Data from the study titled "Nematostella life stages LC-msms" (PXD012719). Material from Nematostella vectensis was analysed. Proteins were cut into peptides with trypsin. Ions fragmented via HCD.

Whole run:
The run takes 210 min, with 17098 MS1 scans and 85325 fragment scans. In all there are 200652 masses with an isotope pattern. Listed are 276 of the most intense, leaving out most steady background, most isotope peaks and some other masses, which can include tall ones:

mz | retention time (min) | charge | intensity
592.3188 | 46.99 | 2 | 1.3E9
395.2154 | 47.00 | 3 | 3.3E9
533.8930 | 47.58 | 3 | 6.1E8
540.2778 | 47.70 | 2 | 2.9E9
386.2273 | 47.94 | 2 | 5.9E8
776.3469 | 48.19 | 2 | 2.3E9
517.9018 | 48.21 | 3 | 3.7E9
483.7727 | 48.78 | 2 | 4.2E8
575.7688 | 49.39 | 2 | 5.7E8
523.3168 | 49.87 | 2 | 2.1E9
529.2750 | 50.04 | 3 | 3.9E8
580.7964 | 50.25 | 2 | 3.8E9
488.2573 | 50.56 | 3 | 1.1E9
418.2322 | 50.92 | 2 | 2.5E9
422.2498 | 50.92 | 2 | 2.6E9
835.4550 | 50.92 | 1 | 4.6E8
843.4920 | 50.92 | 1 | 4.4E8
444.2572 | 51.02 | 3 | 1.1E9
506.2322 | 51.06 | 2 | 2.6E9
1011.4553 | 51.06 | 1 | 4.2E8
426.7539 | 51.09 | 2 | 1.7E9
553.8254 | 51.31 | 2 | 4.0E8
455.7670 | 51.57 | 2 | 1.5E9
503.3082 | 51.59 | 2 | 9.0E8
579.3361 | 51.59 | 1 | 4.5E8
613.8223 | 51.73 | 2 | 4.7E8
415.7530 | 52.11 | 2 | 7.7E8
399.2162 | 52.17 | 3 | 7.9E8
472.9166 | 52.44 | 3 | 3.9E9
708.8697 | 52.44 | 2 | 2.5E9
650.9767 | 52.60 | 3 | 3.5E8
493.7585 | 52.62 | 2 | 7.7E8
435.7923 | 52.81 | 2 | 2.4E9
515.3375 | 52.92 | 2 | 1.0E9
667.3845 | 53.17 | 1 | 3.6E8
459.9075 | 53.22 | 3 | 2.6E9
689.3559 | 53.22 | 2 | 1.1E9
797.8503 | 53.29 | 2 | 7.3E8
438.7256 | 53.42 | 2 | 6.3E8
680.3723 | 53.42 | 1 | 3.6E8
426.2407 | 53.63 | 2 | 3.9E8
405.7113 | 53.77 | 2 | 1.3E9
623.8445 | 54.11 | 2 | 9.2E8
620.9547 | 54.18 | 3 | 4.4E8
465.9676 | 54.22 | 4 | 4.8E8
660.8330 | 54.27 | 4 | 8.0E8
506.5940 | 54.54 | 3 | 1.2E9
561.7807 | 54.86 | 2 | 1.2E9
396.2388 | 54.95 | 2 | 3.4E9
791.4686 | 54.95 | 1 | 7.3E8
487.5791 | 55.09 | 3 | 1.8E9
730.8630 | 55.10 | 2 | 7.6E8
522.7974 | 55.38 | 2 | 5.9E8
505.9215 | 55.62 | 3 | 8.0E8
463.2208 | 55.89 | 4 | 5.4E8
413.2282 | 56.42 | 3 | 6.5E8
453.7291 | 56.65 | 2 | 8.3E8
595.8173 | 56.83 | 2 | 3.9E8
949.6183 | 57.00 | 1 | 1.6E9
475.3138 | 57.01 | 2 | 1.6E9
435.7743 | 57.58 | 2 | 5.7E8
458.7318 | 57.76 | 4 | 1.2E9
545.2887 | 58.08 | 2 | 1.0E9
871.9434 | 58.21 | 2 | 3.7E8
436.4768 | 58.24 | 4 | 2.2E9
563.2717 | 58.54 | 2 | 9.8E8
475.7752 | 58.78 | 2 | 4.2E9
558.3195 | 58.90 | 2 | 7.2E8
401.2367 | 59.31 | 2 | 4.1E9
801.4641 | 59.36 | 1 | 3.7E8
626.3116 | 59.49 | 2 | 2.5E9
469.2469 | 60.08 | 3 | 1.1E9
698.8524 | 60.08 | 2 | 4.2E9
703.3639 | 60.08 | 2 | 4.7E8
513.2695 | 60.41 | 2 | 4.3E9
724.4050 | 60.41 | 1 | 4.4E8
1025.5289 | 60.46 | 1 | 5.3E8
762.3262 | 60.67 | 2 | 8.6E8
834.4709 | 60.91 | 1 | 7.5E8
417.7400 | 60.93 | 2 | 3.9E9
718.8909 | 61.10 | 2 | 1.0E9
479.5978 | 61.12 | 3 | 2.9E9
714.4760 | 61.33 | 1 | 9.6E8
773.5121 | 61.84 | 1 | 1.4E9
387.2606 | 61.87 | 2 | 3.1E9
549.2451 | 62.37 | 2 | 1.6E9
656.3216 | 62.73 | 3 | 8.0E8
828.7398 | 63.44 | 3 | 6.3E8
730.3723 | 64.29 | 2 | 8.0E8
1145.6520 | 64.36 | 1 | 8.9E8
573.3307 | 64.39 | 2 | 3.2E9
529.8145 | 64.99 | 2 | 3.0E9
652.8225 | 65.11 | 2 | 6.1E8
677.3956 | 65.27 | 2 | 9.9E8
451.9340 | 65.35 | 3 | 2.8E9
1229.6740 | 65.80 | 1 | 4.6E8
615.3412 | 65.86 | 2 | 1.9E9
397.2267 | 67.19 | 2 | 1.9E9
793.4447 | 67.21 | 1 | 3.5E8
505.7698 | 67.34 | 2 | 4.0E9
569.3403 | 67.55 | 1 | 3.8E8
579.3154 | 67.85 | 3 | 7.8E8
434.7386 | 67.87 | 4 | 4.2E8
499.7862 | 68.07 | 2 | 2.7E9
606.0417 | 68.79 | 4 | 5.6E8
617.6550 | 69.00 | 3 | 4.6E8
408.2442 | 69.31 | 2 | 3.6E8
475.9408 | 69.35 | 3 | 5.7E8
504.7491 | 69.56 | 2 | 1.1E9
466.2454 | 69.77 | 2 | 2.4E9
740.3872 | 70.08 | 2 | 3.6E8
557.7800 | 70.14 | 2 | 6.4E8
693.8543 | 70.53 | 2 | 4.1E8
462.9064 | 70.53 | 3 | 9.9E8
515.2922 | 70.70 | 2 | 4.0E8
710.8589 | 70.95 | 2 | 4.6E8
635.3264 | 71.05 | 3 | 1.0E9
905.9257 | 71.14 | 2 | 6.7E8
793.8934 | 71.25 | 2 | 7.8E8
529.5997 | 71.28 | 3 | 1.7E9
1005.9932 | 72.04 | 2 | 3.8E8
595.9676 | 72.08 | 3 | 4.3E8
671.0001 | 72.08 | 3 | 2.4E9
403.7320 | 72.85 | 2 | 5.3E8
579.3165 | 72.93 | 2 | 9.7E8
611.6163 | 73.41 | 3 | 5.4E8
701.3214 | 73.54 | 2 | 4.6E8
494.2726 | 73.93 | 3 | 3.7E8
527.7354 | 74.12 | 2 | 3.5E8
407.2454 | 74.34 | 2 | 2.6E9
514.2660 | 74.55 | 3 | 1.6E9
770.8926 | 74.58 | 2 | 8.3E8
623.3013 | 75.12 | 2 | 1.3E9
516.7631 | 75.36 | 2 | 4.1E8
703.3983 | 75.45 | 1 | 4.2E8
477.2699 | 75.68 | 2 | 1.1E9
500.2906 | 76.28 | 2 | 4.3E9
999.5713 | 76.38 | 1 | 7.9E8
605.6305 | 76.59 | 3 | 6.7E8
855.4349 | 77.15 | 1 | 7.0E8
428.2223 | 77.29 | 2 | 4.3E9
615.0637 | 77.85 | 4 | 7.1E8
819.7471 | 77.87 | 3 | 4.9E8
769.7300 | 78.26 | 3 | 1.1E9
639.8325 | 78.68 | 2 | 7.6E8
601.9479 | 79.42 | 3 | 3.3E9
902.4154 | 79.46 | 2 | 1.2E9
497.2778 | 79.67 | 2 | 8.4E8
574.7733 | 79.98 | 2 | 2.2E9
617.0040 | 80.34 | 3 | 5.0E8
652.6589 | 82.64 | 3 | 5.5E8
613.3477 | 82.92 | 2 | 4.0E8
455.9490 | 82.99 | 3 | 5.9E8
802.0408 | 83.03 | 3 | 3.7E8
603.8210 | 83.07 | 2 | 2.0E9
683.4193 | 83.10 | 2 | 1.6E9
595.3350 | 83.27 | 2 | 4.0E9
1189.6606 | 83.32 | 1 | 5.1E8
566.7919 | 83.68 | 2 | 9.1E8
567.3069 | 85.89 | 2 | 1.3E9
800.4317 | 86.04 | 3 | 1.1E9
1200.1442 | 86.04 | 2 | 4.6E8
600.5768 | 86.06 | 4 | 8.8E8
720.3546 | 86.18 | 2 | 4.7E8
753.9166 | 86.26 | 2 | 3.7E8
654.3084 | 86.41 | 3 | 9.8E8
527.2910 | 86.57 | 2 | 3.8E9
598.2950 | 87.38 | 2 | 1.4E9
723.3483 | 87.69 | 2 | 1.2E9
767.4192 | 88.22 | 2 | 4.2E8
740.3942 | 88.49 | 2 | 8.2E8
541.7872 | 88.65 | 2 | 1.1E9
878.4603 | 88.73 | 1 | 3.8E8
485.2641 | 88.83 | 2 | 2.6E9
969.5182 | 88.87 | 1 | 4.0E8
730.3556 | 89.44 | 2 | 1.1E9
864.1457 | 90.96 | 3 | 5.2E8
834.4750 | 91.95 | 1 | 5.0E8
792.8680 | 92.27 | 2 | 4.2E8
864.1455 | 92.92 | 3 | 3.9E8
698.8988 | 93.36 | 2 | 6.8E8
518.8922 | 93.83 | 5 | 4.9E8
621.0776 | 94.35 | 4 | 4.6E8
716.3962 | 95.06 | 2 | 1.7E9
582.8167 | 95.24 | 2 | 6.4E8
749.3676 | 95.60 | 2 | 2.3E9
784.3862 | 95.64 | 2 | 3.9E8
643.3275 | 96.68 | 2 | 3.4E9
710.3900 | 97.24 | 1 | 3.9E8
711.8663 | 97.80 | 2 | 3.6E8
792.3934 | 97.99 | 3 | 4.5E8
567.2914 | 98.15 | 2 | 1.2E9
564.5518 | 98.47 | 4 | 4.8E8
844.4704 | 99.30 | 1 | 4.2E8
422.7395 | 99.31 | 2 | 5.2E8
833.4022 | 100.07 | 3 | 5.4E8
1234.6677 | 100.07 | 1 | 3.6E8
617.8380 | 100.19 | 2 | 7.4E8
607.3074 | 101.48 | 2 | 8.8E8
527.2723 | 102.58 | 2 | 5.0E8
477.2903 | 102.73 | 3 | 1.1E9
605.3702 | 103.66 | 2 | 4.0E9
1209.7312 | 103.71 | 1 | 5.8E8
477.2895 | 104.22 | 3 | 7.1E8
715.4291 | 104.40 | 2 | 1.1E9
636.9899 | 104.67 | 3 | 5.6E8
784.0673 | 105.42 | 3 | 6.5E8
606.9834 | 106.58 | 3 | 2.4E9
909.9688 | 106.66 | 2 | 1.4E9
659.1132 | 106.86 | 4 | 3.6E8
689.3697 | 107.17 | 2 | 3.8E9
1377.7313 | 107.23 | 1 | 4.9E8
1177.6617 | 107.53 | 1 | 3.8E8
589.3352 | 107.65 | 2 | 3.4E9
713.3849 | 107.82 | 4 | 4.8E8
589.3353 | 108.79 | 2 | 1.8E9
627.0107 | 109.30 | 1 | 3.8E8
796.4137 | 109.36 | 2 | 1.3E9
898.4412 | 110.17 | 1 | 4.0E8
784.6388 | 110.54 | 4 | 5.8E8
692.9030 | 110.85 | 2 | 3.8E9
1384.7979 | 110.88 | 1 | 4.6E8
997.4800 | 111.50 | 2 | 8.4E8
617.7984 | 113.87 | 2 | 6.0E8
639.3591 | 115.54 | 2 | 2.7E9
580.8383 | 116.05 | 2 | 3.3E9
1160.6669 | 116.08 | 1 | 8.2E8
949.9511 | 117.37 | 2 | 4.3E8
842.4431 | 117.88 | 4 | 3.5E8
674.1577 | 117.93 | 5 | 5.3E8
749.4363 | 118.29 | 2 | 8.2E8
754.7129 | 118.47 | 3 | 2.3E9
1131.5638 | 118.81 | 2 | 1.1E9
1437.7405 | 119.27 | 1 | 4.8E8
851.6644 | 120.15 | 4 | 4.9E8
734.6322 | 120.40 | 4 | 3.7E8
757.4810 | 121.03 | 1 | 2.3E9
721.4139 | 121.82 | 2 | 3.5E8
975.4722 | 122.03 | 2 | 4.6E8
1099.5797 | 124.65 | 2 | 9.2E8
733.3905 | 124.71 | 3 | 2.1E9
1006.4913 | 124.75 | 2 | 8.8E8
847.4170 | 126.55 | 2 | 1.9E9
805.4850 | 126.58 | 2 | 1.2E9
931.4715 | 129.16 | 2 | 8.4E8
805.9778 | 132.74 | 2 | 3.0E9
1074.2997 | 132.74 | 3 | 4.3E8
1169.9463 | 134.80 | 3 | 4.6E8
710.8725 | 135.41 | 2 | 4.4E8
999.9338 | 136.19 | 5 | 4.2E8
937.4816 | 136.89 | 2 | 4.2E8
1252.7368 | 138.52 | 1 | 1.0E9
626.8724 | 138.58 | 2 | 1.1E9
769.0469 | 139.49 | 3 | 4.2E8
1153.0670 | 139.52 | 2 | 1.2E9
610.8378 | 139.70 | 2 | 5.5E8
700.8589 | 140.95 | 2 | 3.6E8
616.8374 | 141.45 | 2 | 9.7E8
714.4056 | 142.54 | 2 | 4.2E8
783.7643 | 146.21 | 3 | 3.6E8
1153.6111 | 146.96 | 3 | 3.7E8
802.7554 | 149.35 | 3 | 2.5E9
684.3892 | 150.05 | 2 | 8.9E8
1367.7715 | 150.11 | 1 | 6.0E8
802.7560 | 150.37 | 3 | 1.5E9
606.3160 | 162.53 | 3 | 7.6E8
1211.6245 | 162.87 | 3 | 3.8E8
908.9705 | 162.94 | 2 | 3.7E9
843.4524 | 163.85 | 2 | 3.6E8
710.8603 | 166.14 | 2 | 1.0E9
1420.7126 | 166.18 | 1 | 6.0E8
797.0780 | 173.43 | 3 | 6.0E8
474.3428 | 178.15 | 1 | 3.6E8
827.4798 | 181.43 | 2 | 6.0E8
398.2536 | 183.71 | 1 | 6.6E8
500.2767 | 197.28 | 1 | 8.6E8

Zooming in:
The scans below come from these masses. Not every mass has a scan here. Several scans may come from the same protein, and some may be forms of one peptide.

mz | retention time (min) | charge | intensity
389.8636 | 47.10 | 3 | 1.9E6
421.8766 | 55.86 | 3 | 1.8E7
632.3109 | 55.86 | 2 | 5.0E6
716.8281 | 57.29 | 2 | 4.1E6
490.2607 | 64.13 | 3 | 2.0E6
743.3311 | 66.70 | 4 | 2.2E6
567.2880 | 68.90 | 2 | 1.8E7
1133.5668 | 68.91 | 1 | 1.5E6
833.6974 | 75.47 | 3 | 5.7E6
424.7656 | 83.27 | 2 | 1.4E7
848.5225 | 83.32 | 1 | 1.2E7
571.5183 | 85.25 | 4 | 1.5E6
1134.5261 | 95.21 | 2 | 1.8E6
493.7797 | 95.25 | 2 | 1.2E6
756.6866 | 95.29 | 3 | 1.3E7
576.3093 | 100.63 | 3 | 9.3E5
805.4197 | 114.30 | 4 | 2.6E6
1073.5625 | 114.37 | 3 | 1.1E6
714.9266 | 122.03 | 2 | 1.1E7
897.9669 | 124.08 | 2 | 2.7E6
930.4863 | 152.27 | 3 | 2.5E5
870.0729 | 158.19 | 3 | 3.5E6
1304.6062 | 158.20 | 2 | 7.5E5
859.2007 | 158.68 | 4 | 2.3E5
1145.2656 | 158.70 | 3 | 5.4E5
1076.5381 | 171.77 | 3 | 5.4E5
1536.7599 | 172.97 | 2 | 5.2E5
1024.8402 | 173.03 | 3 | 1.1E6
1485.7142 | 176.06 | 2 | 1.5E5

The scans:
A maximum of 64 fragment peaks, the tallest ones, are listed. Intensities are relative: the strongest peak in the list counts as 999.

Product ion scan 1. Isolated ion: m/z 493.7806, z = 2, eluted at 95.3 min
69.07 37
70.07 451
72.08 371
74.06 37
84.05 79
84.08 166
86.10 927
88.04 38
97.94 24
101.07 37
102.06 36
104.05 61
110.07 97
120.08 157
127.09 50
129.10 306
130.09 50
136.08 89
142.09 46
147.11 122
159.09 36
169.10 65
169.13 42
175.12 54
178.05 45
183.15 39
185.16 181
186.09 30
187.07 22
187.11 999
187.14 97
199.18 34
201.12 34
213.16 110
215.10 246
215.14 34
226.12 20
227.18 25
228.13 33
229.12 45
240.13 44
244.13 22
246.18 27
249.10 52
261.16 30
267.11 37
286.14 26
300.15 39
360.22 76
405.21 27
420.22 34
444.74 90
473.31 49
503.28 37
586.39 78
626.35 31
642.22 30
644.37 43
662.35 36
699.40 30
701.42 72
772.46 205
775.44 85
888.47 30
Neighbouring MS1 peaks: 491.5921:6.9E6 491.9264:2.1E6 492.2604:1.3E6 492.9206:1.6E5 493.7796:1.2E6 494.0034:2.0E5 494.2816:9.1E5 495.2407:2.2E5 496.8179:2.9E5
Candidate sequences:
1. DVADLLNVK - near certain
Source protein: Translin (NEMVEDRAFT_v1g215929, A7SQQ6)
Peak annotations: 72.08: immonium V, 84.08: immonium K-NH3, 86.10: immonium L/I, 88.04: a1, 129.10: y1-H2O, 130.09: y1-NH3, 147.11: y1, 187.07: internal AD, 187.11: a2, 199.18: internal LL-CO, 201.12: internal DL-CO, 215.10: b2, 227.18: internal LL, 228.13: internal LN, 229.12: internal DL, 246.18: y2, 286.14: b3, 300.15: internal ADL, 360.22: y3, 473.31: y4, 586.39: y5, 701.42: y6, 772.46: y7

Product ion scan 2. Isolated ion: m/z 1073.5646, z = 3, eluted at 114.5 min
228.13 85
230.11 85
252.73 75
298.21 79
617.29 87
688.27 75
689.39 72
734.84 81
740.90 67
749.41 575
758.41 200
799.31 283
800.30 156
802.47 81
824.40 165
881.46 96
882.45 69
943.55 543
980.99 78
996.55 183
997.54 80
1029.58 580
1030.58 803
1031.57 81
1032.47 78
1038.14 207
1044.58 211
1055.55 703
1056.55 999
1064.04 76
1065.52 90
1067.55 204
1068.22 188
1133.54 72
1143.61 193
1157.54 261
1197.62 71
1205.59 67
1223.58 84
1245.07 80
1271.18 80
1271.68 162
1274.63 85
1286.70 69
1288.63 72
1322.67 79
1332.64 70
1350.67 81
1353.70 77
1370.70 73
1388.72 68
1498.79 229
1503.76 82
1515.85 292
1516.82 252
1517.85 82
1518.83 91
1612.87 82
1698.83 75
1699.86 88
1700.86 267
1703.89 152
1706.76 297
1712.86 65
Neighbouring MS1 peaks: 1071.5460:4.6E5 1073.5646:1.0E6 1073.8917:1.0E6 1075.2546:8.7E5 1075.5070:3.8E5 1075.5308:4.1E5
Candidate sequences:
1. LGTNQYFIQGRPTEVDALAFGHINSILSR with an M+1 precursor - very likely
Source protein: Metaxin 2 (NEMVEDRAFT_v1g126254, A7SPN8)
Peak annotations: 689.39: y6, 802.47: y7, 996.55: y9, 1065.52: b9, 1067.55: precursor-NH3^3, 1143.61: y10, 1197.62: y11-NH3, 1271.18: y23^2, 1271.68: y23^2+i, 1612.87: y15

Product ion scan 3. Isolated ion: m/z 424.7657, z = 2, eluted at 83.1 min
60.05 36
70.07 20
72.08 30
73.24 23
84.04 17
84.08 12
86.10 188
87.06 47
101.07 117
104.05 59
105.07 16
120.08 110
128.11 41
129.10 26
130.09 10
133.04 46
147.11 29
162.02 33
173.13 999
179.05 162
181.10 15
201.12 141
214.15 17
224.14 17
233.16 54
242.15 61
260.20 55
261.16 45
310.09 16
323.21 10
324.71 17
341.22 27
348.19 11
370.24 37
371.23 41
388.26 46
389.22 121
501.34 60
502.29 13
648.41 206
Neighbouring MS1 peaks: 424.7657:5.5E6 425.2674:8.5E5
Candidate sequences:
1. SIFLQLK - near certain
Source protein: Clathrin light chain (NEMVEDRAFT_v1g175828, A7SZR4)
Peak annotations: 60.05: a1, 84.04: immonium Q-NH3, 84.08: immonium K-NH3, 86.10: immonium L/I, 101.07: immonium Q, 120.08: immonium F, 129.10: y1-H2O, 130.09: y1-NH3, 147.11: y1, 173.13: a2, 201.12: b2, 214.15: internal LQ-CO, 233.16: internal IF-CO, 242.15: internal LQ, 260.20: y2, 261.16: internal IF, 324.71: y5^2, 348.19: b3, 370.24: y3-H2O, 371.23: y3-NH3, 388.26: y3, 389.22: internal FLQ, 501.34: y4, 648.41: y5

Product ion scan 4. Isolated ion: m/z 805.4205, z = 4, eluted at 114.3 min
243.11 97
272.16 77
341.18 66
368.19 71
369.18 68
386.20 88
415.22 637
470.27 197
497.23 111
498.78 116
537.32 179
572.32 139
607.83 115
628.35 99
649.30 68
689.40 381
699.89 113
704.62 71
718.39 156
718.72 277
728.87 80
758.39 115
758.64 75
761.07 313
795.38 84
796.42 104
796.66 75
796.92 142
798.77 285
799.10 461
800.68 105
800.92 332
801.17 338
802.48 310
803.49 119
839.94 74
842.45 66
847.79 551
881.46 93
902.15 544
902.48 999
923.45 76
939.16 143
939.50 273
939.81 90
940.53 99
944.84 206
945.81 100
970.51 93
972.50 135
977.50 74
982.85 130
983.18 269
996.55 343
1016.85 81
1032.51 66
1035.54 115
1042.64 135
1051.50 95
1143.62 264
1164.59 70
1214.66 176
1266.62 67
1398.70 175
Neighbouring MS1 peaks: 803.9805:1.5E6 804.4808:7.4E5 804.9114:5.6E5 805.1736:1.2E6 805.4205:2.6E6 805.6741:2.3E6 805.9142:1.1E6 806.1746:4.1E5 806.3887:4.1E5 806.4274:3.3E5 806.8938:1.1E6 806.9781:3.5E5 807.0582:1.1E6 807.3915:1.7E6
Candidate sequences:
1. LGTNQYFIQ[+0.9840]GRPTEVDALAFGHINSILSR - toss-up
2. LGTNQ[+0.9840]YFIQGRPTEVDALAFGHINSILSR - long shot
3. LGTNQYFIQGRPTEVDALAFGHINSILSR with an M+1 precursor - long shot
4. LGTNQYFIQGR[+0.9840]PTEVDALAFGHINSILSR - long shot
Source protein: Metaxin 2 (NEMVEDRAFT_v1g126254, A7SPN8)
Peak annotations (first sequence): 243.11: internal NQ, 272.16: b3, 368.19: b4-H2O, 369.18: b4-NH3, 386.20: b4, 470.27: y8^2, 497.23: b5-NH3, 498.78: y9^2, 572.32: y10^2, 607.83: y11^2, 689.40: y6, 699.89: y13^2, 718.39: y20^3, 718.72: y20^3+i, 795.38: b14-NH3^2, 799.10: y22^3, 800.92: precursor-H2O^4, 801.17: precursor-NH3^4, 802.48: y7, 902.48: y24^3, 970.51: y18^2, 983.18: y26^3, 996.55: y9, 1016.85: y27^3, 1143.62: y10, 1214.66: y11

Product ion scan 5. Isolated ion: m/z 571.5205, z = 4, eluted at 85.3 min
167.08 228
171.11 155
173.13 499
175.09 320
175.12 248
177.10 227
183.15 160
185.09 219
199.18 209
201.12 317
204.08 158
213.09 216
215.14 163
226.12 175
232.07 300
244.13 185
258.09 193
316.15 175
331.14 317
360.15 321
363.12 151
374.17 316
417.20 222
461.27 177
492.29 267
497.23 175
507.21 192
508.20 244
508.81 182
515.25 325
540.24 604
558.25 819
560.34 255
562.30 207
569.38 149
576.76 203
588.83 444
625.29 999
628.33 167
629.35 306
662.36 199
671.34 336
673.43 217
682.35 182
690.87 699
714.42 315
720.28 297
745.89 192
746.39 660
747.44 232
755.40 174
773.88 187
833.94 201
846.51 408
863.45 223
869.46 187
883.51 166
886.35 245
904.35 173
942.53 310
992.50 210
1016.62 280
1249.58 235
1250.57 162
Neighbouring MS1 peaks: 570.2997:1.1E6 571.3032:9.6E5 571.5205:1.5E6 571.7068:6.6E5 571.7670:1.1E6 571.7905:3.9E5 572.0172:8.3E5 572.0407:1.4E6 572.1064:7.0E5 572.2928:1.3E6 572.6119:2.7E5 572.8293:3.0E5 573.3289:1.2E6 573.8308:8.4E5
Candidate sequences:
1. QGMAHPDPSLPC[+57.0215]ESFHFGLR - very likely
Source protein: Large proline-rich protein BAG6 (NEMVEDRAFT_v1g204128, A7RYS4)
Peak annotations: 175.12: y1, 360.15: b7-H2O^2, 417.20: y10^3, 492.29: y4, 507.21: b5-H2O, 508.20: b5-NH3, 576.76: y9^2, 625.29: y10^2, 629.35: y5, 720.28: b7-NH3, 773.88: y13^2, 863.45: y7, 904.35: b9-NH3, 992.50: y8, 1249.58: y10

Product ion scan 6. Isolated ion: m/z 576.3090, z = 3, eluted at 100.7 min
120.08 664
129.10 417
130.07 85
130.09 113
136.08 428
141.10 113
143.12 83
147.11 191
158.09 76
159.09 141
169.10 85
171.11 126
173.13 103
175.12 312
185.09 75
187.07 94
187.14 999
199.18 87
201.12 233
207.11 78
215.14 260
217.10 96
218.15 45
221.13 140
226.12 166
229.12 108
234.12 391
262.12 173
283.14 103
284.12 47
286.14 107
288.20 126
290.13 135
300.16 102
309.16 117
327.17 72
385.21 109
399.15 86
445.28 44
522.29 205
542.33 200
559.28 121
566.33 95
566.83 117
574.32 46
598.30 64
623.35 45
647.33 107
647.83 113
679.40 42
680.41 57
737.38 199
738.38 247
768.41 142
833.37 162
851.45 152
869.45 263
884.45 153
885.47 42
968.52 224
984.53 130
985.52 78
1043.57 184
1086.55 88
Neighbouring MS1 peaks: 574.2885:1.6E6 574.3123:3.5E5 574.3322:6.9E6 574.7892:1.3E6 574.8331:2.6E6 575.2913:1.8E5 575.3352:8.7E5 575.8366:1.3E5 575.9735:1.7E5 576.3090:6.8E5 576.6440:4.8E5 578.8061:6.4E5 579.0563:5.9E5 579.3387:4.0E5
Candidate sequences:
1. NFIDIGVVTGIEANHK - very likely
2. TILSPQTTFYENLAK with an M+1 precursor - long shot
The fragments do not clearly separate these candidates.
Source protein: Uncharacterized protein (NEMVEDRAFT_v1g168575, A7SBA3)
Peak annotations (first sequence): 120.08: immonium F, 129.10: y1-H2O, 130.09: y1-NH3, 147.11: y1, 234.12: a2, 262.12: b2, 286.14: internal DIG, 300.16: internal GIE, 385.21: internal DIGV, 598.30: y5, 768.41: y7, 869.45: y8, 968.52: y9

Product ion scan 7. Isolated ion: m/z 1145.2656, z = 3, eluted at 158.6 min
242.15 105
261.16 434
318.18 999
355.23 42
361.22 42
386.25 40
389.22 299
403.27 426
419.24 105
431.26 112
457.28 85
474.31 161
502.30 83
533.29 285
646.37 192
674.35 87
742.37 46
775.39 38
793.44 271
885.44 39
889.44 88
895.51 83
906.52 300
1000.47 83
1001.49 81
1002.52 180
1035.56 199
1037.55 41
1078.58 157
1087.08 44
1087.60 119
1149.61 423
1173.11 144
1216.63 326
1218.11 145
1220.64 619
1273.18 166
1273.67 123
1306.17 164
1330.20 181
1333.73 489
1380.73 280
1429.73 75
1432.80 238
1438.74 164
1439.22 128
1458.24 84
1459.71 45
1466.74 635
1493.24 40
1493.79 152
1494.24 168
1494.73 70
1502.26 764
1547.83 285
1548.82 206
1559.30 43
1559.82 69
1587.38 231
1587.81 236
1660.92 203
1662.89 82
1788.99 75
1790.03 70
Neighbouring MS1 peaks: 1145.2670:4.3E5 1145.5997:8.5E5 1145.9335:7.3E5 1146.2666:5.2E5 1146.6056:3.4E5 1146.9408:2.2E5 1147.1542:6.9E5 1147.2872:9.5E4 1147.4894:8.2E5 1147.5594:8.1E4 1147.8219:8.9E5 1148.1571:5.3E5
Candidate sequences:
1. LFGIAGDTNISGDQQQKLDVLANELFINMLR - near certain
Source protein: Fructose-1,6-bisphosphatase isozyme 2 (NEMVEDRAFT_v1g172491, A7SNH7)
Peak annotations: 242.15: internal GIA, 261.16: b2, 318.18: b3, 389.22: internal FGIA, 403.27: a4, 419.24: y3, 431.26: b4, 474.31: a5, 502.30: b5, 533.29: y4, 646.37: y5, 674.35: b7, 793.44: y6, 889.44: b9, 906.52: y7, 1001.49: b19^2, 1002.52: b10, 1035.56: y8, 1078.58: y18-NH3^2, 1087.08: y18^2, 1149.61: y9, 1173.11: y20^2, 1216.63: y21^2, 1220.64: y10, 1273.18: y22^2, 1330.20: y23^2, 1333.73: y11, 1380.73: y24^2, 1429.73: y25-NH3^2, 1432.80: y12, 1458.24: y26-NH3^2, 1466.74: y26^2, 1502.26: y27^2, 1547.83: y13, 1660.92: y14, 1788.99: y15

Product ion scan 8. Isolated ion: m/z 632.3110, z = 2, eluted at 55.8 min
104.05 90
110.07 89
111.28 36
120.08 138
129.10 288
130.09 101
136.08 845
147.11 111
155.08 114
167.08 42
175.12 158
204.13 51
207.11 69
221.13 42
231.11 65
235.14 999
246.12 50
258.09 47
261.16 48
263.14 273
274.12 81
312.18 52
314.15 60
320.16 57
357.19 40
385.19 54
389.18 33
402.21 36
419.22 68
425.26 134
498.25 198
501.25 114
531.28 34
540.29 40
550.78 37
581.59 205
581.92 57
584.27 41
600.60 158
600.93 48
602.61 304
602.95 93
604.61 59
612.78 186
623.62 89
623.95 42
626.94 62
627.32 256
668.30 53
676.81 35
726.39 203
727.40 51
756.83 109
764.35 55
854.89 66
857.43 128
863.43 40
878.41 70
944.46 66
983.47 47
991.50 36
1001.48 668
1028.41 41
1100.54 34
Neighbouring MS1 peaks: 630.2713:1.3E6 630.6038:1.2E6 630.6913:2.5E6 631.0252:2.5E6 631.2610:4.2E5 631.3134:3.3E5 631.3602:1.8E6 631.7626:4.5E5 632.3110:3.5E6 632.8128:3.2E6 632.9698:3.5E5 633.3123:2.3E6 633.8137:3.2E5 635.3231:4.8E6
Candidate sequences:
1. YVGSMVSDLHR - near certain
Source protein: Fructose-1,6-bisphosphatase isozyme 2 (NEMVEDRAFT_v1g172491, A7SNH7)
Peak annotations: 104.05: immonium M, 110.07: immonium H, 136.08: immonium Y, 175.12: y1, 235.14: a2, 263.14: b2, 312.18: y2, 320.16: b3, 389.18: b4-H2O, 425.26: y3, 501.25: y9^2, 540.29: y4, 550.78: y10^2, 627.32: y5, 726.39: y6, 857.43: y7, 944.46: y8, 983.47: y9-H2O, 1001.48: y9, 1100.54: y10

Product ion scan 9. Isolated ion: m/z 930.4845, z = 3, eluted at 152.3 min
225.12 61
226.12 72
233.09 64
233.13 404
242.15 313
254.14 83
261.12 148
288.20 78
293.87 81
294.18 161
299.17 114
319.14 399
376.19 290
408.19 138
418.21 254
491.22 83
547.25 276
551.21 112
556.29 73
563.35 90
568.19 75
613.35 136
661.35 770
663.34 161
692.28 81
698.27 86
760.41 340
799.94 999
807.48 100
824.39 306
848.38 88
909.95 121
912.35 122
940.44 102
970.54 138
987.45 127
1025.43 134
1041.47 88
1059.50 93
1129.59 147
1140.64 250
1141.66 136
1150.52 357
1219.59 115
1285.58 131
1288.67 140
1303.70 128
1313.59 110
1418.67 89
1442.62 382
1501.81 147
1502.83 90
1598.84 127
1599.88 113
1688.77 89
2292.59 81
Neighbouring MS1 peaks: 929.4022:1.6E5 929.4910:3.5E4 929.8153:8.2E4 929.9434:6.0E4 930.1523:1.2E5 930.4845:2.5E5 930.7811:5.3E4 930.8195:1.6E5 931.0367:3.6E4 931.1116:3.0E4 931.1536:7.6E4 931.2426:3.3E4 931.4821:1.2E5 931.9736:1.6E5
Candidate sequences:
1. IQAGQNSLYNTPPTYGIYIMGLVFK with an M+1 precursor - very likely
Source protein: phosphoserine transaminase (NEMVEDRAFT_v1g206542, A7S471)
Peak annotations: 225.12: b2-NH3, 242.15: b2, 294.18: y2, 408.19: internal YIM, 563.35: y5, 799.94: y14^2, 807.48: y7, 970.54: y8, 1140.64: y10, 1303.70: y11, 1501.81: y13, 1598.84: y14, 1688.77: b16-NH3

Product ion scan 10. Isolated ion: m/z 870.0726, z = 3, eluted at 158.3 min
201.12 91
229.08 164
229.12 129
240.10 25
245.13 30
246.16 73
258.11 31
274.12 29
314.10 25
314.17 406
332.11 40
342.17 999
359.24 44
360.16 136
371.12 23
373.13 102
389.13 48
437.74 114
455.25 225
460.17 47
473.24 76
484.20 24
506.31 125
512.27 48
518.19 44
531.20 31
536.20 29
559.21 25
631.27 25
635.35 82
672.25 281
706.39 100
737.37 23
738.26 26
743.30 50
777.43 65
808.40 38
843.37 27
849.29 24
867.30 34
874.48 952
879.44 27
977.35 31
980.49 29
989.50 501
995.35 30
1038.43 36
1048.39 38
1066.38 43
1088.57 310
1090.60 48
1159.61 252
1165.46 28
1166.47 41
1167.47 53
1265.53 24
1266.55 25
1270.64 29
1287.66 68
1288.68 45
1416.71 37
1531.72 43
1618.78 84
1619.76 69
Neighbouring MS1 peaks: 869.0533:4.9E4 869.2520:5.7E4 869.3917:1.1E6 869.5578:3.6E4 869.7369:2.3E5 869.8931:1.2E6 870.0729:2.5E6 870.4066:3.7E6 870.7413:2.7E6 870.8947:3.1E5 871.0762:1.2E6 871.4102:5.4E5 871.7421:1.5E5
Candidate sequences:
1. [+42.0106]-ADLLGDDTFSDEQAVDPAAEFLAR - near certain
Source protein: Clathrin light chain (NEMVEDRAFT_v1g175828, A7SZR4)
Peak annotations: 201.12: internal DL-CO, 229.08: b2, 229.12: internal DL, 240.10: internal EQ-H2O, 246.16: y2, 258.11: internal EQ, 314.10: internal DDT-H2O, 314.17: a3, 332.11: internal DDT, 342.17: b3, 359.24: y3, 389.13: internal GDDT, 437.74: y8^2, 455.25: b4, 460.17: internal SDEQ, 506.31: y4, 512.27: b5, 635.35: y5, 706.39: y6, 777.43: y7, 843.37: b8, 874.48: y8, 989.50: y9, 1088.57: y10, 1159.61: y11, 1270.64: y12-NH3, 1287.66: y12, 1416.71: y13, 1618.78: y15

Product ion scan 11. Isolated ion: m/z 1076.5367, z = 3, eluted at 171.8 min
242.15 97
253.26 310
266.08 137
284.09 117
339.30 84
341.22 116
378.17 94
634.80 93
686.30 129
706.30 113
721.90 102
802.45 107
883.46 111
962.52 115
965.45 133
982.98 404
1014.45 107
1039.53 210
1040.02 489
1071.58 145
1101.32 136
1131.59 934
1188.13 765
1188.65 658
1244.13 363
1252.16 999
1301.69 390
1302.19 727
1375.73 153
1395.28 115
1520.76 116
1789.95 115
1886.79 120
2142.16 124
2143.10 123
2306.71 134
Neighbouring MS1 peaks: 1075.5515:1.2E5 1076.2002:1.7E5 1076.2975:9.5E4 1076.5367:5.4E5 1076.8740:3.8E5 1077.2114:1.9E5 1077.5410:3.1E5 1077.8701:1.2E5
Candidate sequences:
1. GMSSDFVQLLALC[+57.0215]YQNGLRDVENIITNR with an M+1 precursor - toss-up
Source protein: Large proline-rich protein BAG6 (NEMVEDRAFT_v1g204128, A7RYS4), if the peptide is right
Peak annotations: 242.15: internal QL, 341.22: internal VQL, 965.45: b9, 982.98: y16^2, 1039.53: y17^2, 1040.02: y17^2+i, 1131.59: y19^2, 1188.13: y20^2, 1252.16: y21^2, 1301.69: y22^2, 1302.19: y22^2+i

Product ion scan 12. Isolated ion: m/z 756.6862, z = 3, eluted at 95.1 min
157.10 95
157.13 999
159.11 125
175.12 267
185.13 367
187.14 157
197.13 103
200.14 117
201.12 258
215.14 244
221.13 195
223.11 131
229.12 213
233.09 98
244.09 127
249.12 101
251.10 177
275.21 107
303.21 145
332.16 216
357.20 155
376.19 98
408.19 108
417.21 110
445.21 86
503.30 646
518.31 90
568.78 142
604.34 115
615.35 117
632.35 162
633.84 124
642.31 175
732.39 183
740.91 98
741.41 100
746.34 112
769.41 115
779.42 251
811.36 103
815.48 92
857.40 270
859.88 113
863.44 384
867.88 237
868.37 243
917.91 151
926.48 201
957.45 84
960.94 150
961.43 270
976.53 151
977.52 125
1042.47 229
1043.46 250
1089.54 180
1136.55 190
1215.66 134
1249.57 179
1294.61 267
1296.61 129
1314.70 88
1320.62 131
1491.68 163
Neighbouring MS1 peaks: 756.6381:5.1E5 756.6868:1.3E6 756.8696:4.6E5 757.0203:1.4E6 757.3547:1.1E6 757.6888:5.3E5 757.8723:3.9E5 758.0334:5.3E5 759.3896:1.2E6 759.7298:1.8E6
Candidate sequences:
1. AIYSVNEGNAC[+57.0215]YFFEPMKK - near certain
Source protein: Fructose-1,6-bisphosphatase isozyme 2 (NEMVEDRAFT_v1g172491, A7SNH7)
Peak annotations: 157.13: a2, 185.13: b2, 275.21: y2, 357.20: internal PMK, 417.21: b4-H2O, 503.30: y4, 632.35: y5, 746.34: y12^2, 779.42: y6, 867.88: y14^2, 926.48: y7, 960.94: y16^2, 961.43: y16^2+i, 1042.47: y17^2, 1089.54: y8, 1249.57: y9, 1320.62: y10, 1491.68: y12

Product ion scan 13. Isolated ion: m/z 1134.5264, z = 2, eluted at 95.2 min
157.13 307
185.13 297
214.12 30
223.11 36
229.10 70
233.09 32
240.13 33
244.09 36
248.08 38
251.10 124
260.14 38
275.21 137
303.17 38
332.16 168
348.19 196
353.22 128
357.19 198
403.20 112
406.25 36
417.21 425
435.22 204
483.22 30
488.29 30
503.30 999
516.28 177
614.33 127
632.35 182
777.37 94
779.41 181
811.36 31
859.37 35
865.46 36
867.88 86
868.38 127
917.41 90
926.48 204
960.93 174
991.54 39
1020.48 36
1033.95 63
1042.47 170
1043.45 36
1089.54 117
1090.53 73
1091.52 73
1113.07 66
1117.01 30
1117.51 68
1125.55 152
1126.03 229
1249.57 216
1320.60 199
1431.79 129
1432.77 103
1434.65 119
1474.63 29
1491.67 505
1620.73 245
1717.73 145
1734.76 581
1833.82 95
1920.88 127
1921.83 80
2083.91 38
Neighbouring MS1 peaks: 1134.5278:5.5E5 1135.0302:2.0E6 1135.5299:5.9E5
Same neutral mass as scan 12, in a different charge state and at about the same time. Recurring here: scan 12's y7, y8, y9, y10, y12, y14^2, y16^2 and y17^2.
Candidate sequences:
1. AIYSVNEGNAC[+57.0215]YFFEPMKK - near certain
Source protein: Fructose-1,6-bisphosphatase isozyme 2 (NEMVEDRAFT_v1g172491, A7SNH7)
Peak annotations: 157.13: a2, 185.13: b2, 214.12: internal VN, 223.11: internal YS-CO, 229.10: internal PM, 233.09: internal YS-H2O, 244.09: internal NE, 251.10: internal YS, 260.14: internal MK, 275.21: y2, 348.19: b3, 357.19: internal PMK, 406.25: y3, 417.21: b4-H2O, 435.22: b4, 503.30: y4, 516.28: b5-H2O, 614.33: y5-H2O, 632.35: y5, 777.37: b7, 779.41: y6, 859.37: y14-NH3^2, 867.88: y14^2, 868.38: y14^2+i, 917.41: y15^2, 926.48: y7, 960.93: y16^2, 1033.95: y17-NH3^2, 1042.47: y17^2, 1089.54: y8, 1126.03: precursor-NH3^2, 1249.57: y9, 1320.60: y10, 1434.65: y11, 1474.63: y12-NH3, 1491.67: y12, 1620.73: y13, 1717.73: y14-NH3, 1734.76: y14, 1833.82: y15, 1920.88: y16, 2083.91: y17

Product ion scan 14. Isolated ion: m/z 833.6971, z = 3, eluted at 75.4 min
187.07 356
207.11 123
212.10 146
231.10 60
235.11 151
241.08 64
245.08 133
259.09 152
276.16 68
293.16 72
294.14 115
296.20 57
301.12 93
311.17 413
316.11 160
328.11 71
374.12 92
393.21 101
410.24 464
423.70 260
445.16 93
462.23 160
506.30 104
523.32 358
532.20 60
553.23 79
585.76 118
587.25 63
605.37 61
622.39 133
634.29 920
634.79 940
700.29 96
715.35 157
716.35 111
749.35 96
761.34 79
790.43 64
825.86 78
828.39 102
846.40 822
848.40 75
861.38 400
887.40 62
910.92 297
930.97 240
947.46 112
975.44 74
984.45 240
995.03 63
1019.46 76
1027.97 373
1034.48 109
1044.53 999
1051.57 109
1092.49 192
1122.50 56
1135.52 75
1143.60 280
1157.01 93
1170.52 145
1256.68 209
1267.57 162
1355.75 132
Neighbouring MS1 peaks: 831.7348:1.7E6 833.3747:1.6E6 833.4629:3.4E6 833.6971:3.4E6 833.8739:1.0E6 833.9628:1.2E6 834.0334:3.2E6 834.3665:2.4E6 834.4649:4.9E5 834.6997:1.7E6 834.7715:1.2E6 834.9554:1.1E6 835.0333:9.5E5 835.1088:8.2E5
Candidate sequences:
1. ADEESFVAERDDTSTPGTEWEK - near certain
Source protein: Clathrin light chain (NEMVEDRAFT_v1g175828, A7SZR4)
Peak annotations: 187.07: b2, 276.16: y2, 316.11: b3, 374.12: internal DEE, 423.70: y7^2, 445.16: b4, 462.23: y3, 700.29: internal PGTEWE, 749.35: y6, 761.34: y13^2, 825.86: y14^2, 828.39: y7-H2O, 846.40: y7, 861.38: y15^2, 910.92: y16^2, 947.46: y8, 975.44: y17-H2O^2, 984.45: y17^2, 1019.46: y18-NH3^2, 1027.97: y18^2, 1034.48: y9, 1092.49: y19^2, 1135.52: y10, 1157.01: y20^2
Probable second peptide in the scan: SFYPPGEGDGPMGPTR (2+, m/z 832.87): 235.11: b2, 715.35: y7, 887.40: y9, 1170.52: y12, 1267.57: y13

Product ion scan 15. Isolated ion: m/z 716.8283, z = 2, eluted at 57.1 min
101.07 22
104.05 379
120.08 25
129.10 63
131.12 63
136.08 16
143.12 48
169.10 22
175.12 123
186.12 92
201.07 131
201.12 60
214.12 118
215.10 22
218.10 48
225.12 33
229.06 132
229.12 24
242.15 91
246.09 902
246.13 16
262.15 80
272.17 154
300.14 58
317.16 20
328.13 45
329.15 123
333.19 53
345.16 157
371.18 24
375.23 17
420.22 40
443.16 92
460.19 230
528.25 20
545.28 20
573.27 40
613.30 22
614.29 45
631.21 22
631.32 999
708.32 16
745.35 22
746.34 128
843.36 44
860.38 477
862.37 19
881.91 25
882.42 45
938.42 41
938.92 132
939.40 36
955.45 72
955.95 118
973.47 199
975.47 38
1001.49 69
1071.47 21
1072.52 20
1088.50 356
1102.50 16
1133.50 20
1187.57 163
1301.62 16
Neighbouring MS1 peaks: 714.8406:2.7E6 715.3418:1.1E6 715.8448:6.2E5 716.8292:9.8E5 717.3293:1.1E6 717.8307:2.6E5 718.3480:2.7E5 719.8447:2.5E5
Candidate sequences:
1. MNVDINDPNSASR - near certain
Source protein: Saposin B-type domain-containing protein (NEMVEDRAFT_v1g238751, A7RJI4)
Peak annotations: 104.05: immonium M, 175.12: y1, 186.12: internal NV-CO, 201.12: internal DI-CO, 214.12: internal NV, 215.10: internal VD, 218.10: a2, 229.06: b2-NH3, 229.12: internal DI, 246.09: b2, 262.15: y2, 317.16: a3, 328.13: b3-NH3, 329.15: internal NVD, 333.19: y3, 345.16: b3, 420.22: y4, 443.16: b4-NH3, 460.19: b4, 545.28: a5, 573.27: b5, 613.30: y6-H2O, 614.29: y6-NH3, 631.32: y6, 708.32: precursor-NH3^2, 746.34: y7, 843.36: y8-NH3, 860.38: y8, 973.47: y9, 1071.47: y10-NH3, 1088.50: y10, 1187.57: y11

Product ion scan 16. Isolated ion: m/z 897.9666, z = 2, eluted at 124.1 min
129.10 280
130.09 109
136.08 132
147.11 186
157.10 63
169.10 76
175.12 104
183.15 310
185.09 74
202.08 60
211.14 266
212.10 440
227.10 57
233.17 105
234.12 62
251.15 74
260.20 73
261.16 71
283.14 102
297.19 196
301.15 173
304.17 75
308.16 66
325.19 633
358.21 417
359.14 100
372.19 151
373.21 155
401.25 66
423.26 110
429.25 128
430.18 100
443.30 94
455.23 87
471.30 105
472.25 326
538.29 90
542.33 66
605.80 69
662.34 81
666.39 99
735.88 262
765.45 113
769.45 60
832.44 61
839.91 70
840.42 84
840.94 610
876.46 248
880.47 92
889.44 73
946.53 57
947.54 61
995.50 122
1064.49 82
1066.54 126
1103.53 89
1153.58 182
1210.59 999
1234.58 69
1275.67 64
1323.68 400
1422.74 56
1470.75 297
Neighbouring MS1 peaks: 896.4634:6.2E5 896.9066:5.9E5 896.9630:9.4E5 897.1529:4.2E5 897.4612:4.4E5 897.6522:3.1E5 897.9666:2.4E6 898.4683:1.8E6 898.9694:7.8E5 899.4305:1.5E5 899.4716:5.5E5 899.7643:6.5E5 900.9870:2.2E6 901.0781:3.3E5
Candidate sequences:
1. [+43.0058]-APIFIGSADDVKDYLK - very likely
Source protein: Fructose-1,6-bisphosphatase isozyme 2 (NEMVEDRAFT_v1g172491, A7SNH7)
Peak annotations: 129.10: y1-H2O, 130.09: y1-NH3, 136.08: immonium Y, 147.11: y1, 183.15: internal PI-CO, 211.14: internal PI, 212.10: b2, 233.17: internal IF-CO, 260.20: y2, 261.16: internal IF, 297.19: a3, 325.19: b3, 358.21: internal PIF, 423.26: y3, 471.30: internal PIFI, 472.25: b4, 538.29: y4, 605.80: y11^2, 662.34: y12^2, 666.39: y5, 735.88: y13^2, 765.45: y6, 840.94: y15^2, 880.47: y7, 995.50: y8, 1066.54: y9, 1153.58: y10, 1210.59: y11, 1323.68: y12, 1470.75: y13

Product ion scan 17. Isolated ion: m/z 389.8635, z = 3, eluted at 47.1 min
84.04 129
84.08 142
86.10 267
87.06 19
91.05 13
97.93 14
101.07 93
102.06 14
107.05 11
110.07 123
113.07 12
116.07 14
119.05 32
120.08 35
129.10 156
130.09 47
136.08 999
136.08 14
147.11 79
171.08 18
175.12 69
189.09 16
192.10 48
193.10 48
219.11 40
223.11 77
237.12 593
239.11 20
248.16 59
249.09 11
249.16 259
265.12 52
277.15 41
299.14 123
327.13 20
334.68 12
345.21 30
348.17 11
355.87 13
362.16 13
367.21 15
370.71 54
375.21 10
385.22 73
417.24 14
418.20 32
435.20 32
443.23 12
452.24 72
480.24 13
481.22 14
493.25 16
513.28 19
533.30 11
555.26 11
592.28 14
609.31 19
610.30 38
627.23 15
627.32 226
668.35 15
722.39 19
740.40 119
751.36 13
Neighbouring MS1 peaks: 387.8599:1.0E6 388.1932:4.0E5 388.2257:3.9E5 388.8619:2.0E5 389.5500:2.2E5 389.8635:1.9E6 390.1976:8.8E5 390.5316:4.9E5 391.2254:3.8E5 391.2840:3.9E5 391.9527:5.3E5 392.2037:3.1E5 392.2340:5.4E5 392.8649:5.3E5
Candidate sequences:
1. TYYLNQHTK - near certain
Source protein: Peptidyl-prolyl cis-trans isomerase (NEMVEDRAFT_v1g170242, A7SG38)
Peak annotations: 84.04: immonium Q-NH3, 84.08: immonium K-NH3, 86.10: immonium L/I, 87.06: immonium N, 101.07: immonium Q, 110.07: immonium H, 116.07: y2-NH3^2, 129.10: y1-H2O, 130.09: y1-NH3, 136.08: immonium Y, 147.11: y1, 237.12: a2, 239.11: internal HT, 248.16: y2, 249.16: internal YL-CO, 265.12: b2, 277.15: internal YL, 299.14: internal YY-CO, 327.13: internal YY, 367.21: y3-H2O, 370.71: y6^2, 385.22: y3, 443.23: y7-H2O^2, 452.24: y7^2, 481.22: internal NQHT, 493.25: internal LNQH, 513.28: y4, 609.31: y5-H2O, 610.30: y5-NH3, 627.32: y5, 722.39: y6-H2O, 740.40: y6

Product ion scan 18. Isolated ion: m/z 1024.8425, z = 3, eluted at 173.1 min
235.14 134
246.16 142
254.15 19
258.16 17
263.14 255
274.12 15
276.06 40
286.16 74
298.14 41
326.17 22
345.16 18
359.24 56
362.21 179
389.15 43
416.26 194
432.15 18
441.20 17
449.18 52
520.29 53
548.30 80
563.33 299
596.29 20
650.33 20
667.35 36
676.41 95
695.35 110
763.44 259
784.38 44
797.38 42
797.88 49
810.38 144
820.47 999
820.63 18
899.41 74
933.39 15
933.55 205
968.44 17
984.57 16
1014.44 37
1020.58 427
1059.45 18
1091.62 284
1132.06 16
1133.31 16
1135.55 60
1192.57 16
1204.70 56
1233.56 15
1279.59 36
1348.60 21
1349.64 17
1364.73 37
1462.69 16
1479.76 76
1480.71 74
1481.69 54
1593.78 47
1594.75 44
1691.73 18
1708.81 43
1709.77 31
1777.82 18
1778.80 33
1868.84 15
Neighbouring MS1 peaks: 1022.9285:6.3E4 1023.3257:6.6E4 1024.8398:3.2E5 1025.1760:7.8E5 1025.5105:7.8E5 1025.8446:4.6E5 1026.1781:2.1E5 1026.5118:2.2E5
Candidate sequences:
1. YVVWFDPLDGSSNIDC[+57.0215]LASIGSIFGIAR - near certain
Source protein: Fructose-1,6-bisphosphatase isozyme 2 (NEMVEDRAFT_v1g172491, A7SNH7)
Peak annotations: 235.14: a2, 246.16: y2, 258.16: internal VW-CO, 263.14: b2, 274.12: internal C[+57.0215]L, 276.06: internal DC[+57.0215], 286.16: internal VW, 326.17: internal DPL, 345.16: internal C[+57.0215]LA, 359.24: y3, 362.21: b3, 389.15: internal IDC[+57.0215], 416.26: y4, 441.20: internal DPLD, 449.18: internal WFD, 563.33: y5, 676.41: y6, 695.35: b5, 763.44: y7, 810.38: b6, 820.47: y8, 933.55: y9, 1020.58: y10, 1091.62: y11, 1135.55: b9, 1192.57: b10, 1204.70: y12, 1279.59: b11, 1348.60: b12-H2O, 1364.73: y13, 1479.76: y14, 1593.78: b14

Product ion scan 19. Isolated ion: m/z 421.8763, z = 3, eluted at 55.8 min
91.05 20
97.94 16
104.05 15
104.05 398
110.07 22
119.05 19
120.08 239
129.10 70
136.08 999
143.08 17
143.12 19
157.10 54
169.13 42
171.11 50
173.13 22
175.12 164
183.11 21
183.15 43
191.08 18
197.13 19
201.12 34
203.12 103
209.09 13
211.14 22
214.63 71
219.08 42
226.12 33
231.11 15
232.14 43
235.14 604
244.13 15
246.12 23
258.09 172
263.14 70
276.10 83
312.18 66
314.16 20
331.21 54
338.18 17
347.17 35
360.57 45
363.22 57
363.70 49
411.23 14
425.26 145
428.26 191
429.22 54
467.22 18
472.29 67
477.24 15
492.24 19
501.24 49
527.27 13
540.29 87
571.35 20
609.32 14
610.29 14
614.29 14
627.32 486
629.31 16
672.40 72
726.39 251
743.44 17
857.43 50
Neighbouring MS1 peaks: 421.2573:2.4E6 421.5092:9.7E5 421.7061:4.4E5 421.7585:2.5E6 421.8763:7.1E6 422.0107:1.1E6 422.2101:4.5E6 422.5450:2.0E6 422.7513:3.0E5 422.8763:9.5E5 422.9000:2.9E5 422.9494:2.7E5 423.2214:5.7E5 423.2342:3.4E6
Same neutral mass as scan 8, at another charge and at about the same time. Recurring here: scan 8's y1, y2, y3, y4, y5, y6, y7 and y9^2.
Candidate sequences:
1. YVGSMVSDLHR - near certain
Source protein: Fructose-1,6-bisphosphatase isozyme 2 (NEMVEDRAFT_v1g172491, A7SNH7)
Peak annotations: 104.05: immonium M, 110.07: immonium H, 129.10: internal VG-CO, 136.08: immonium Y, 157.10: internal VG, 175.12: y1, 191.08: internal SM-CO, 203.12: internal MV-CO, 219.08: internal SM, 226.12: internal VGS-H2O, 231.11: internal MV, 235.14: a2, 244.13: internal VGS, 258.09: internal GSM-H2O, 263.14: b2, 276.10: internal GSM, 312.18: y2, 314.16: y5^2, 363.70: y6^2, 425.26: y3, 429.22: y7^2, 492.24: y9-H2O^2, 501.24: y9^2, 540.29: y4, 609.32: y5-H2O, 610.29: y5-NH3, 627.32: y5, 726.39: y6, 857.43: y7

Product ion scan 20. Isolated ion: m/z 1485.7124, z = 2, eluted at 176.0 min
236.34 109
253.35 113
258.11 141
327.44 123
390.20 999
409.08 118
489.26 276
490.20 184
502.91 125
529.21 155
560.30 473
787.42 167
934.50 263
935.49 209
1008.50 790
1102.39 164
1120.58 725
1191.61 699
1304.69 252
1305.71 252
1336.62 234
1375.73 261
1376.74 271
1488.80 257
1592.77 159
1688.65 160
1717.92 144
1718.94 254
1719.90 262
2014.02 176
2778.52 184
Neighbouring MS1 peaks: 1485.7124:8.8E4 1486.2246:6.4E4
Candidate sequences:
1. TMQEMDDDATLTQLALAWFNLAVGGEK with an M+2 precursor - very likely
Source protein: Coatomer subunit epsilon (NEMVEDRAFT_v1g227384, A7SPR7)
Peak annotations: 258.11: internal QE, 390.20: y4, 489.26: y5, 490.20: b4, 560.30: y6, 787.42: y8, 934.50: y9, 1120.58: y10, 1191.61: y11, 1304.69: y12, 1375.73: y13, 1376.74: y13+i, 1488.80: y14, 1717.92: y16, 1718.94: y16+i

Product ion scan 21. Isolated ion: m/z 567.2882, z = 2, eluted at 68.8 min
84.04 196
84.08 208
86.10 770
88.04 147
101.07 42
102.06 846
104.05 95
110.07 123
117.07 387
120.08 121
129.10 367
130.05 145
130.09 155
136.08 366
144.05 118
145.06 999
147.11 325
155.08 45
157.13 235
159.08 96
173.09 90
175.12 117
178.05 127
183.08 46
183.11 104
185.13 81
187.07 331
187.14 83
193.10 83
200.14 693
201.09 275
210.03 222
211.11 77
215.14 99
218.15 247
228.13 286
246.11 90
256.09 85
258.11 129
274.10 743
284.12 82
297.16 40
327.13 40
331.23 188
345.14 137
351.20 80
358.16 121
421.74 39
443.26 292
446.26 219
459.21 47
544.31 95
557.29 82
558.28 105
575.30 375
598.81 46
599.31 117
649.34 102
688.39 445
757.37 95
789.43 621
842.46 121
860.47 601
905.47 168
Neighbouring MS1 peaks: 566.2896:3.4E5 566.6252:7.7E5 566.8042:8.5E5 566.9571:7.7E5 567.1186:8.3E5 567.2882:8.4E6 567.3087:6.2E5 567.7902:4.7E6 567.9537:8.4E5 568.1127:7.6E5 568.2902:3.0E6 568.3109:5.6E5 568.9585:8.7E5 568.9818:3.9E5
Candidate sequences:
1. SGEATLEDLAK - near certain
Source protein: Peptidyl-prolyl cis-trans isomerase (NEMVEDRAFT_v1g170242, A7SG38)
Peak annotations: 84.04: immonium E-H2O, 84.08: immonium K-NH3, 86.10: immonium L/I, 88.04: immonium D, 102.06: immonium E, 117.07: a2, 129.10: y1-H2O, 130.09: y1-NH3, 145.06: b2, 147.11: y1, 155.08: internal AT-H2O, 157.13: internal LA-CO, 159.08: internal GE-CO, 173.09: internal AT, 183.08: internal EA-H2O, 185.13: internal LA, 187.07: internal GE, 187.14: internal TL-CO, 200.14: y2-H2O, 201.09: internal EA, 215.14: internal TL, 218.15: y2, 246.11: a3, 256.09: b3-H2O, 258.11: internal GEA, 274.10: b3, 327.13: b4-H2O, 331.23: y3, 345.14: b4, 358.16: internal LED, 421.74: y8-H2O^2, 446.26: y4, 459.21: internal TLED, 557.29: y5-H2O, 558.28: precursor-H2O^2, 575.30: y5, 688.39: y6, 789.43: y7, 842.46: y8-H2O, 860.47: y8

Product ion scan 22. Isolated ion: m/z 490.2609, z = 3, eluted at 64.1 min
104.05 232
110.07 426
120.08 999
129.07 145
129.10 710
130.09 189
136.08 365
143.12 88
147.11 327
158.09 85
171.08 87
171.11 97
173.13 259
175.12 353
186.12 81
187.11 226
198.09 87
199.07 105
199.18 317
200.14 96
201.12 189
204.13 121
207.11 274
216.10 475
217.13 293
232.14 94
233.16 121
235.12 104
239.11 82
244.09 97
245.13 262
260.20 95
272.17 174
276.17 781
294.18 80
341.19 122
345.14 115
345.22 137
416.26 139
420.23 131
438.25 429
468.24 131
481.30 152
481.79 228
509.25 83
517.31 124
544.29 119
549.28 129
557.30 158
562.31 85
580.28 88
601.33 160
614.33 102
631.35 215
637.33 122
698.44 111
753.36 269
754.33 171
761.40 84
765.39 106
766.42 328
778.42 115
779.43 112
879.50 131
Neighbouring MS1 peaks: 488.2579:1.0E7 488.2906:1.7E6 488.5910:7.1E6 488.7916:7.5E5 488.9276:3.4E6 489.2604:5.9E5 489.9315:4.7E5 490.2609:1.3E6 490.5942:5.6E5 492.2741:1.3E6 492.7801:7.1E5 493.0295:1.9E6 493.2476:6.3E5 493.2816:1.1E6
Candidate sequences:
1. TNEPFISLQPHGK with an M+1 precursor - near certain
Source protein: Laminin G domain-containing protein (NEMVEDRAFT_v1g245332, A7SHM6)
Peak annotations: 110.07: immonium H, 120.08: immonium F, 129.10: y1-H2O, 130.09: y1-NH3, 147.11: y1, 186.12: y2-H2O, 187.11: y2-NH3, 198.09: b2-H2O, 199.07: b2-NH3, 204.13: y2, 216.10: b2, 341.19: y3, 345.14: b3, 420.23: y4-H2O, 438.25: y4, 549.28: y5-NH3, 562.31: y10^2, 766.42: y7, 879.50: y8

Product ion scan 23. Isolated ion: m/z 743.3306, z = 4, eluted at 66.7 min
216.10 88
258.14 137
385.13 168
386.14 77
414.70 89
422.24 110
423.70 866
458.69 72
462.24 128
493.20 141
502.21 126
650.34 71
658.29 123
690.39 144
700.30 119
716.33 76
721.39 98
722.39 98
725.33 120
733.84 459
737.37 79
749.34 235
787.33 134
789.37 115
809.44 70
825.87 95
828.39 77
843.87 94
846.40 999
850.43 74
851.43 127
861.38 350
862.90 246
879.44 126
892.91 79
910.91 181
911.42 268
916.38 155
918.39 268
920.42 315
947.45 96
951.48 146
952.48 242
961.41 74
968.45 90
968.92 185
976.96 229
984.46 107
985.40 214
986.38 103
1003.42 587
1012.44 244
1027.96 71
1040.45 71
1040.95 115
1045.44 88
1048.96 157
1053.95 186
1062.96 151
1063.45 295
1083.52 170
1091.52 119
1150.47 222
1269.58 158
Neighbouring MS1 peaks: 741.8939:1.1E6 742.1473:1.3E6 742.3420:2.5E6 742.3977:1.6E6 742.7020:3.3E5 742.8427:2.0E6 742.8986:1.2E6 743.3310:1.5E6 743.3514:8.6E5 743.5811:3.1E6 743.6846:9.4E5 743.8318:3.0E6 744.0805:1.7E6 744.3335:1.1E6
Relative to scan 14, the neutral mass is about 471.22 Da heavier. The peaks in common include that scan's y7, y7^2, y8, y14^2, y15^2, y16^2, y17^2 and y18^2. Shifted by that mass: that scan's b2 to 658.29 (b6 here), b3 to 787.33 (b7 here), b4 to 916.38 (b8 here).
Candidate sequences:
1. NSNRADEESFVAERDDTSTPGTEWEK - near certain
Source protein: Clathrin light chain (NEMVEDRAFT_v1g175828, A7SZR4)
Peak annotations: 258.14: y2-H2O, 414.70: y7-H2O^2, 423.70: y7^2, 458.69: b8^2, 462.24: y3, 493.20: b9-H2O^2, 502.21: b9^2, 658.29: b6, 749.34: y6, 787.33: b7, 825.87: y14^2, 828.39: y7-H2O, 846.40: y7, 861.38: y15^2, 910.91: y16^2, 911.42: y16^2+i, 916.38: b8, 918.39: b16^2, 947.45: y8, 968.92: b17^2, 984.46: y17^2, 985.40: b9-H2O, 986.38: b9-NH3, 1012.44: b18^2, 1027.96: y18^2, 1053.95: b19-H2O^2, 1062.96: b19^2, 1063.45: b19^2+i, 1150.47: b10

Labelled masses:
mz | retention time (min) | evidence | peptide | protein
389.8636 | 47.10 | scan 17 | TYYLNQHTK | Peptidyl-prolyl cis-trans isomerase (A7SG38)
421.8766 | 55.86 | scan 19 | YVGSMVSDLHR | Fructose-1,6-bisphosphatase isozyme 2 (A7SNH7)
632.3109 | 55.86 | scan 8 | YVGSMVSDLHR | Fructose-1,6-bisphosphatase isozyme 2 (A7SNH7)
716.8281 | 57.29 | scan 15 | MNVDINDPNSASR | Saposin B-type domain-containing protein (A7RJI4)
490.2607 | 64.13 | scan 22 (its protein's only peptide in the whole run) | TNEPFISLQPHGK with an M+1 precursor | Laminin G domain-containing protein (A7SHM6) (rests on one peptide)
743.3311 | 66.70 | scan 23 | NSNRADEESFVAERDDTSTPGTEWEK | Clathrin light chain (A7SZR4)
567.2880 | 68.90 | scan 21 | SGEATLEDLAK | Peptidyl-prolyl cis-trans isomerase (A7SG38)
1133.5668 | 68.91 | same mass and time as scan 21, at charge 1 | SGEATLEDLAK | Peptidyl-prolyl cis-trans isomerase (A7SG38)
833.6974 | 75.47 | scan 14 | ADEESFVAERDDTSTPGTEWEK | Clathrin light chain (A7SZR4)
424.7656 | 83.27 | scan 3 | SIFLQLK | Clathrin light chain (A7SZR4)
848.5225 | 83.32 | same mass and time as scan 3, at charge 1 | SIFLQLK | Clathrin light chain (A7SZR4)
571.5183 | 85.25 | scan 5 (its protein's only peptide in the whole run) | QGMAHPDPSLPC[+57.0215]ESFHFGLR | Large proline-rich protein BAG6 (A7RYS4) (rests on one peptide)
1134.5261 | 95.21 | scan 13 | AIYSVNEGNAC[+57.0215]YFFEPMKK | Fructose-1,6-bisphosphatase isozyme 2 (A7SNH7)
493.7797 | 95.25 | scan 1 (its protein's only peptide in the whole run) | DVADLLNVK | Translin (A7SQQ6) (rests on one peptide)
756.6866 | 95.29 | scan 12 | AIYSVNEGNAC[+57.0215]YFFEPMKK | Fructose-1,6-bisphosphatase isozyme 2 (A7SNH7)
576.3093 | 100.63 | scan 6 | NFIDIGVVTGIEANHK | Uncharacterized protein (A7SBA3)
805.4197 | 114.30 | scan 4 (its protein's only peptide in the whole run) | LGTNQYFIQ[+0.9840]GRPTEVDALAFGHINSILSR (modification uncertain) | Metaxin 2 (A7SPN8) (rests on one peptide)
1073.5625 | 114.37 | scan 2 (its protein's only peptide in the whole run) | LGTNQYFIQGRPTEVDALAFGHINSILSR with an M+1 precursor | Metaxin 2 (A7SPN8) (rests on one peptide)
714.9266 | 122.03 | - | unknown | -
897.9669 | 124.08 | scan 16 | [+43.0058]-APIFIGSADDVKDYLK | Fructose-1,6-bisphosphatase isozyme 2 (A7SNH7)
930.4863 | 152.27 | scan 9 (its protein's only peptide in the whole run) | IQAGQNSLYNTPPTYGIYIMGLVFK with an M+1 precursor | phosphoserine transaminase (A7S471) (rests on one peptide)
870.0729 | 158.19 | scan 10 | [+42.0106]-ADLLGDDTFSDEQAVDPAAEFLAR | Clathrin light chain (A7SZR4)
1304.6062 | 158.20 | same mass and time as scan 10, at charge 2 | [+42.0106]-ADLLGDDTFSDEQAVDPAAEFLAR | Clathrin light chain (A7SZR4)
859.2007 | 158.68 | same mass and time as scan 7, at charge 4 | LFGIAGDTNISGDQQQKLDVLANELFINMLR | Fructose-1,6-bisphosphatase isozyme 2 (A7SNH7)
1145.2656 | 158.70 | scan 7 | LFGIAGDTNISGDQQQKLDVLANELFINMLR | Fructose-1,6-bisphosphatase isozyme 2 (A7SNH7)
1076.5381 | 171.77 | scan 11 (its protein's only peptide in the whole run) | GMSSDFVQLLALC[+57.0215]YQNGLRDVENIITNR with an M+1 precursor (uncertain) | Large proline-rich protein BAG6 (A7RYS4), if the peptide is right (rests on one peptide)
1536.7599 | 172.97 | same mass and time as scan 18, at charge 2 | YVVWFDPLDGSSNIDC[+57.0215]LASIGSIFGIAR | Fructose-1,6-bisphosphatase isozyme 2 (A7SNH7)
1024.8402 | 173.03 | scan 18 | YVVWFDPLDGSSNIDC[+57.0215]LASIGSIFGIAR | Fructose-1,6-bisphosphatase isozyme 2 (A7SNH7)
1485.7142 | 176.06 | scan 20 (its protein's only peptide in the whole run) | TMQEMDDDATLTQLALAWFNLAVGGEK with an M+2 precursor | Coatomer subunit epsilon (A7SPR7) (rests on one peptide)

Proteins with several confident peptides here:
- Scans 3, 10, 14 and 23: 4 peptides of Clathrin light chain (NEMVEDRAFT_v1g175828, A7SZR4). These scans cover residues 2-25, 137-162 and 185-191 of its 198 residues.
- Scans 7, 8, 12, 13, 16, 18 and 19: 5 peptides of Fructose-1,6-bisphosphatase isozyme 2 (NEMVEDRAFT_v1g172491, A7SNH7). These scans cover residues 53-83, 110-137, 205-223, 242-252 and 312-327 of its 335 residues.
- Scans 17 and 21: 2 peptides of Peptidyl-prolyl cis-trans isomerase (NEMVEDRAFT_v1g170242, A7SG38). These scans cover residues 19-27 and 85-95 of its 150 residues.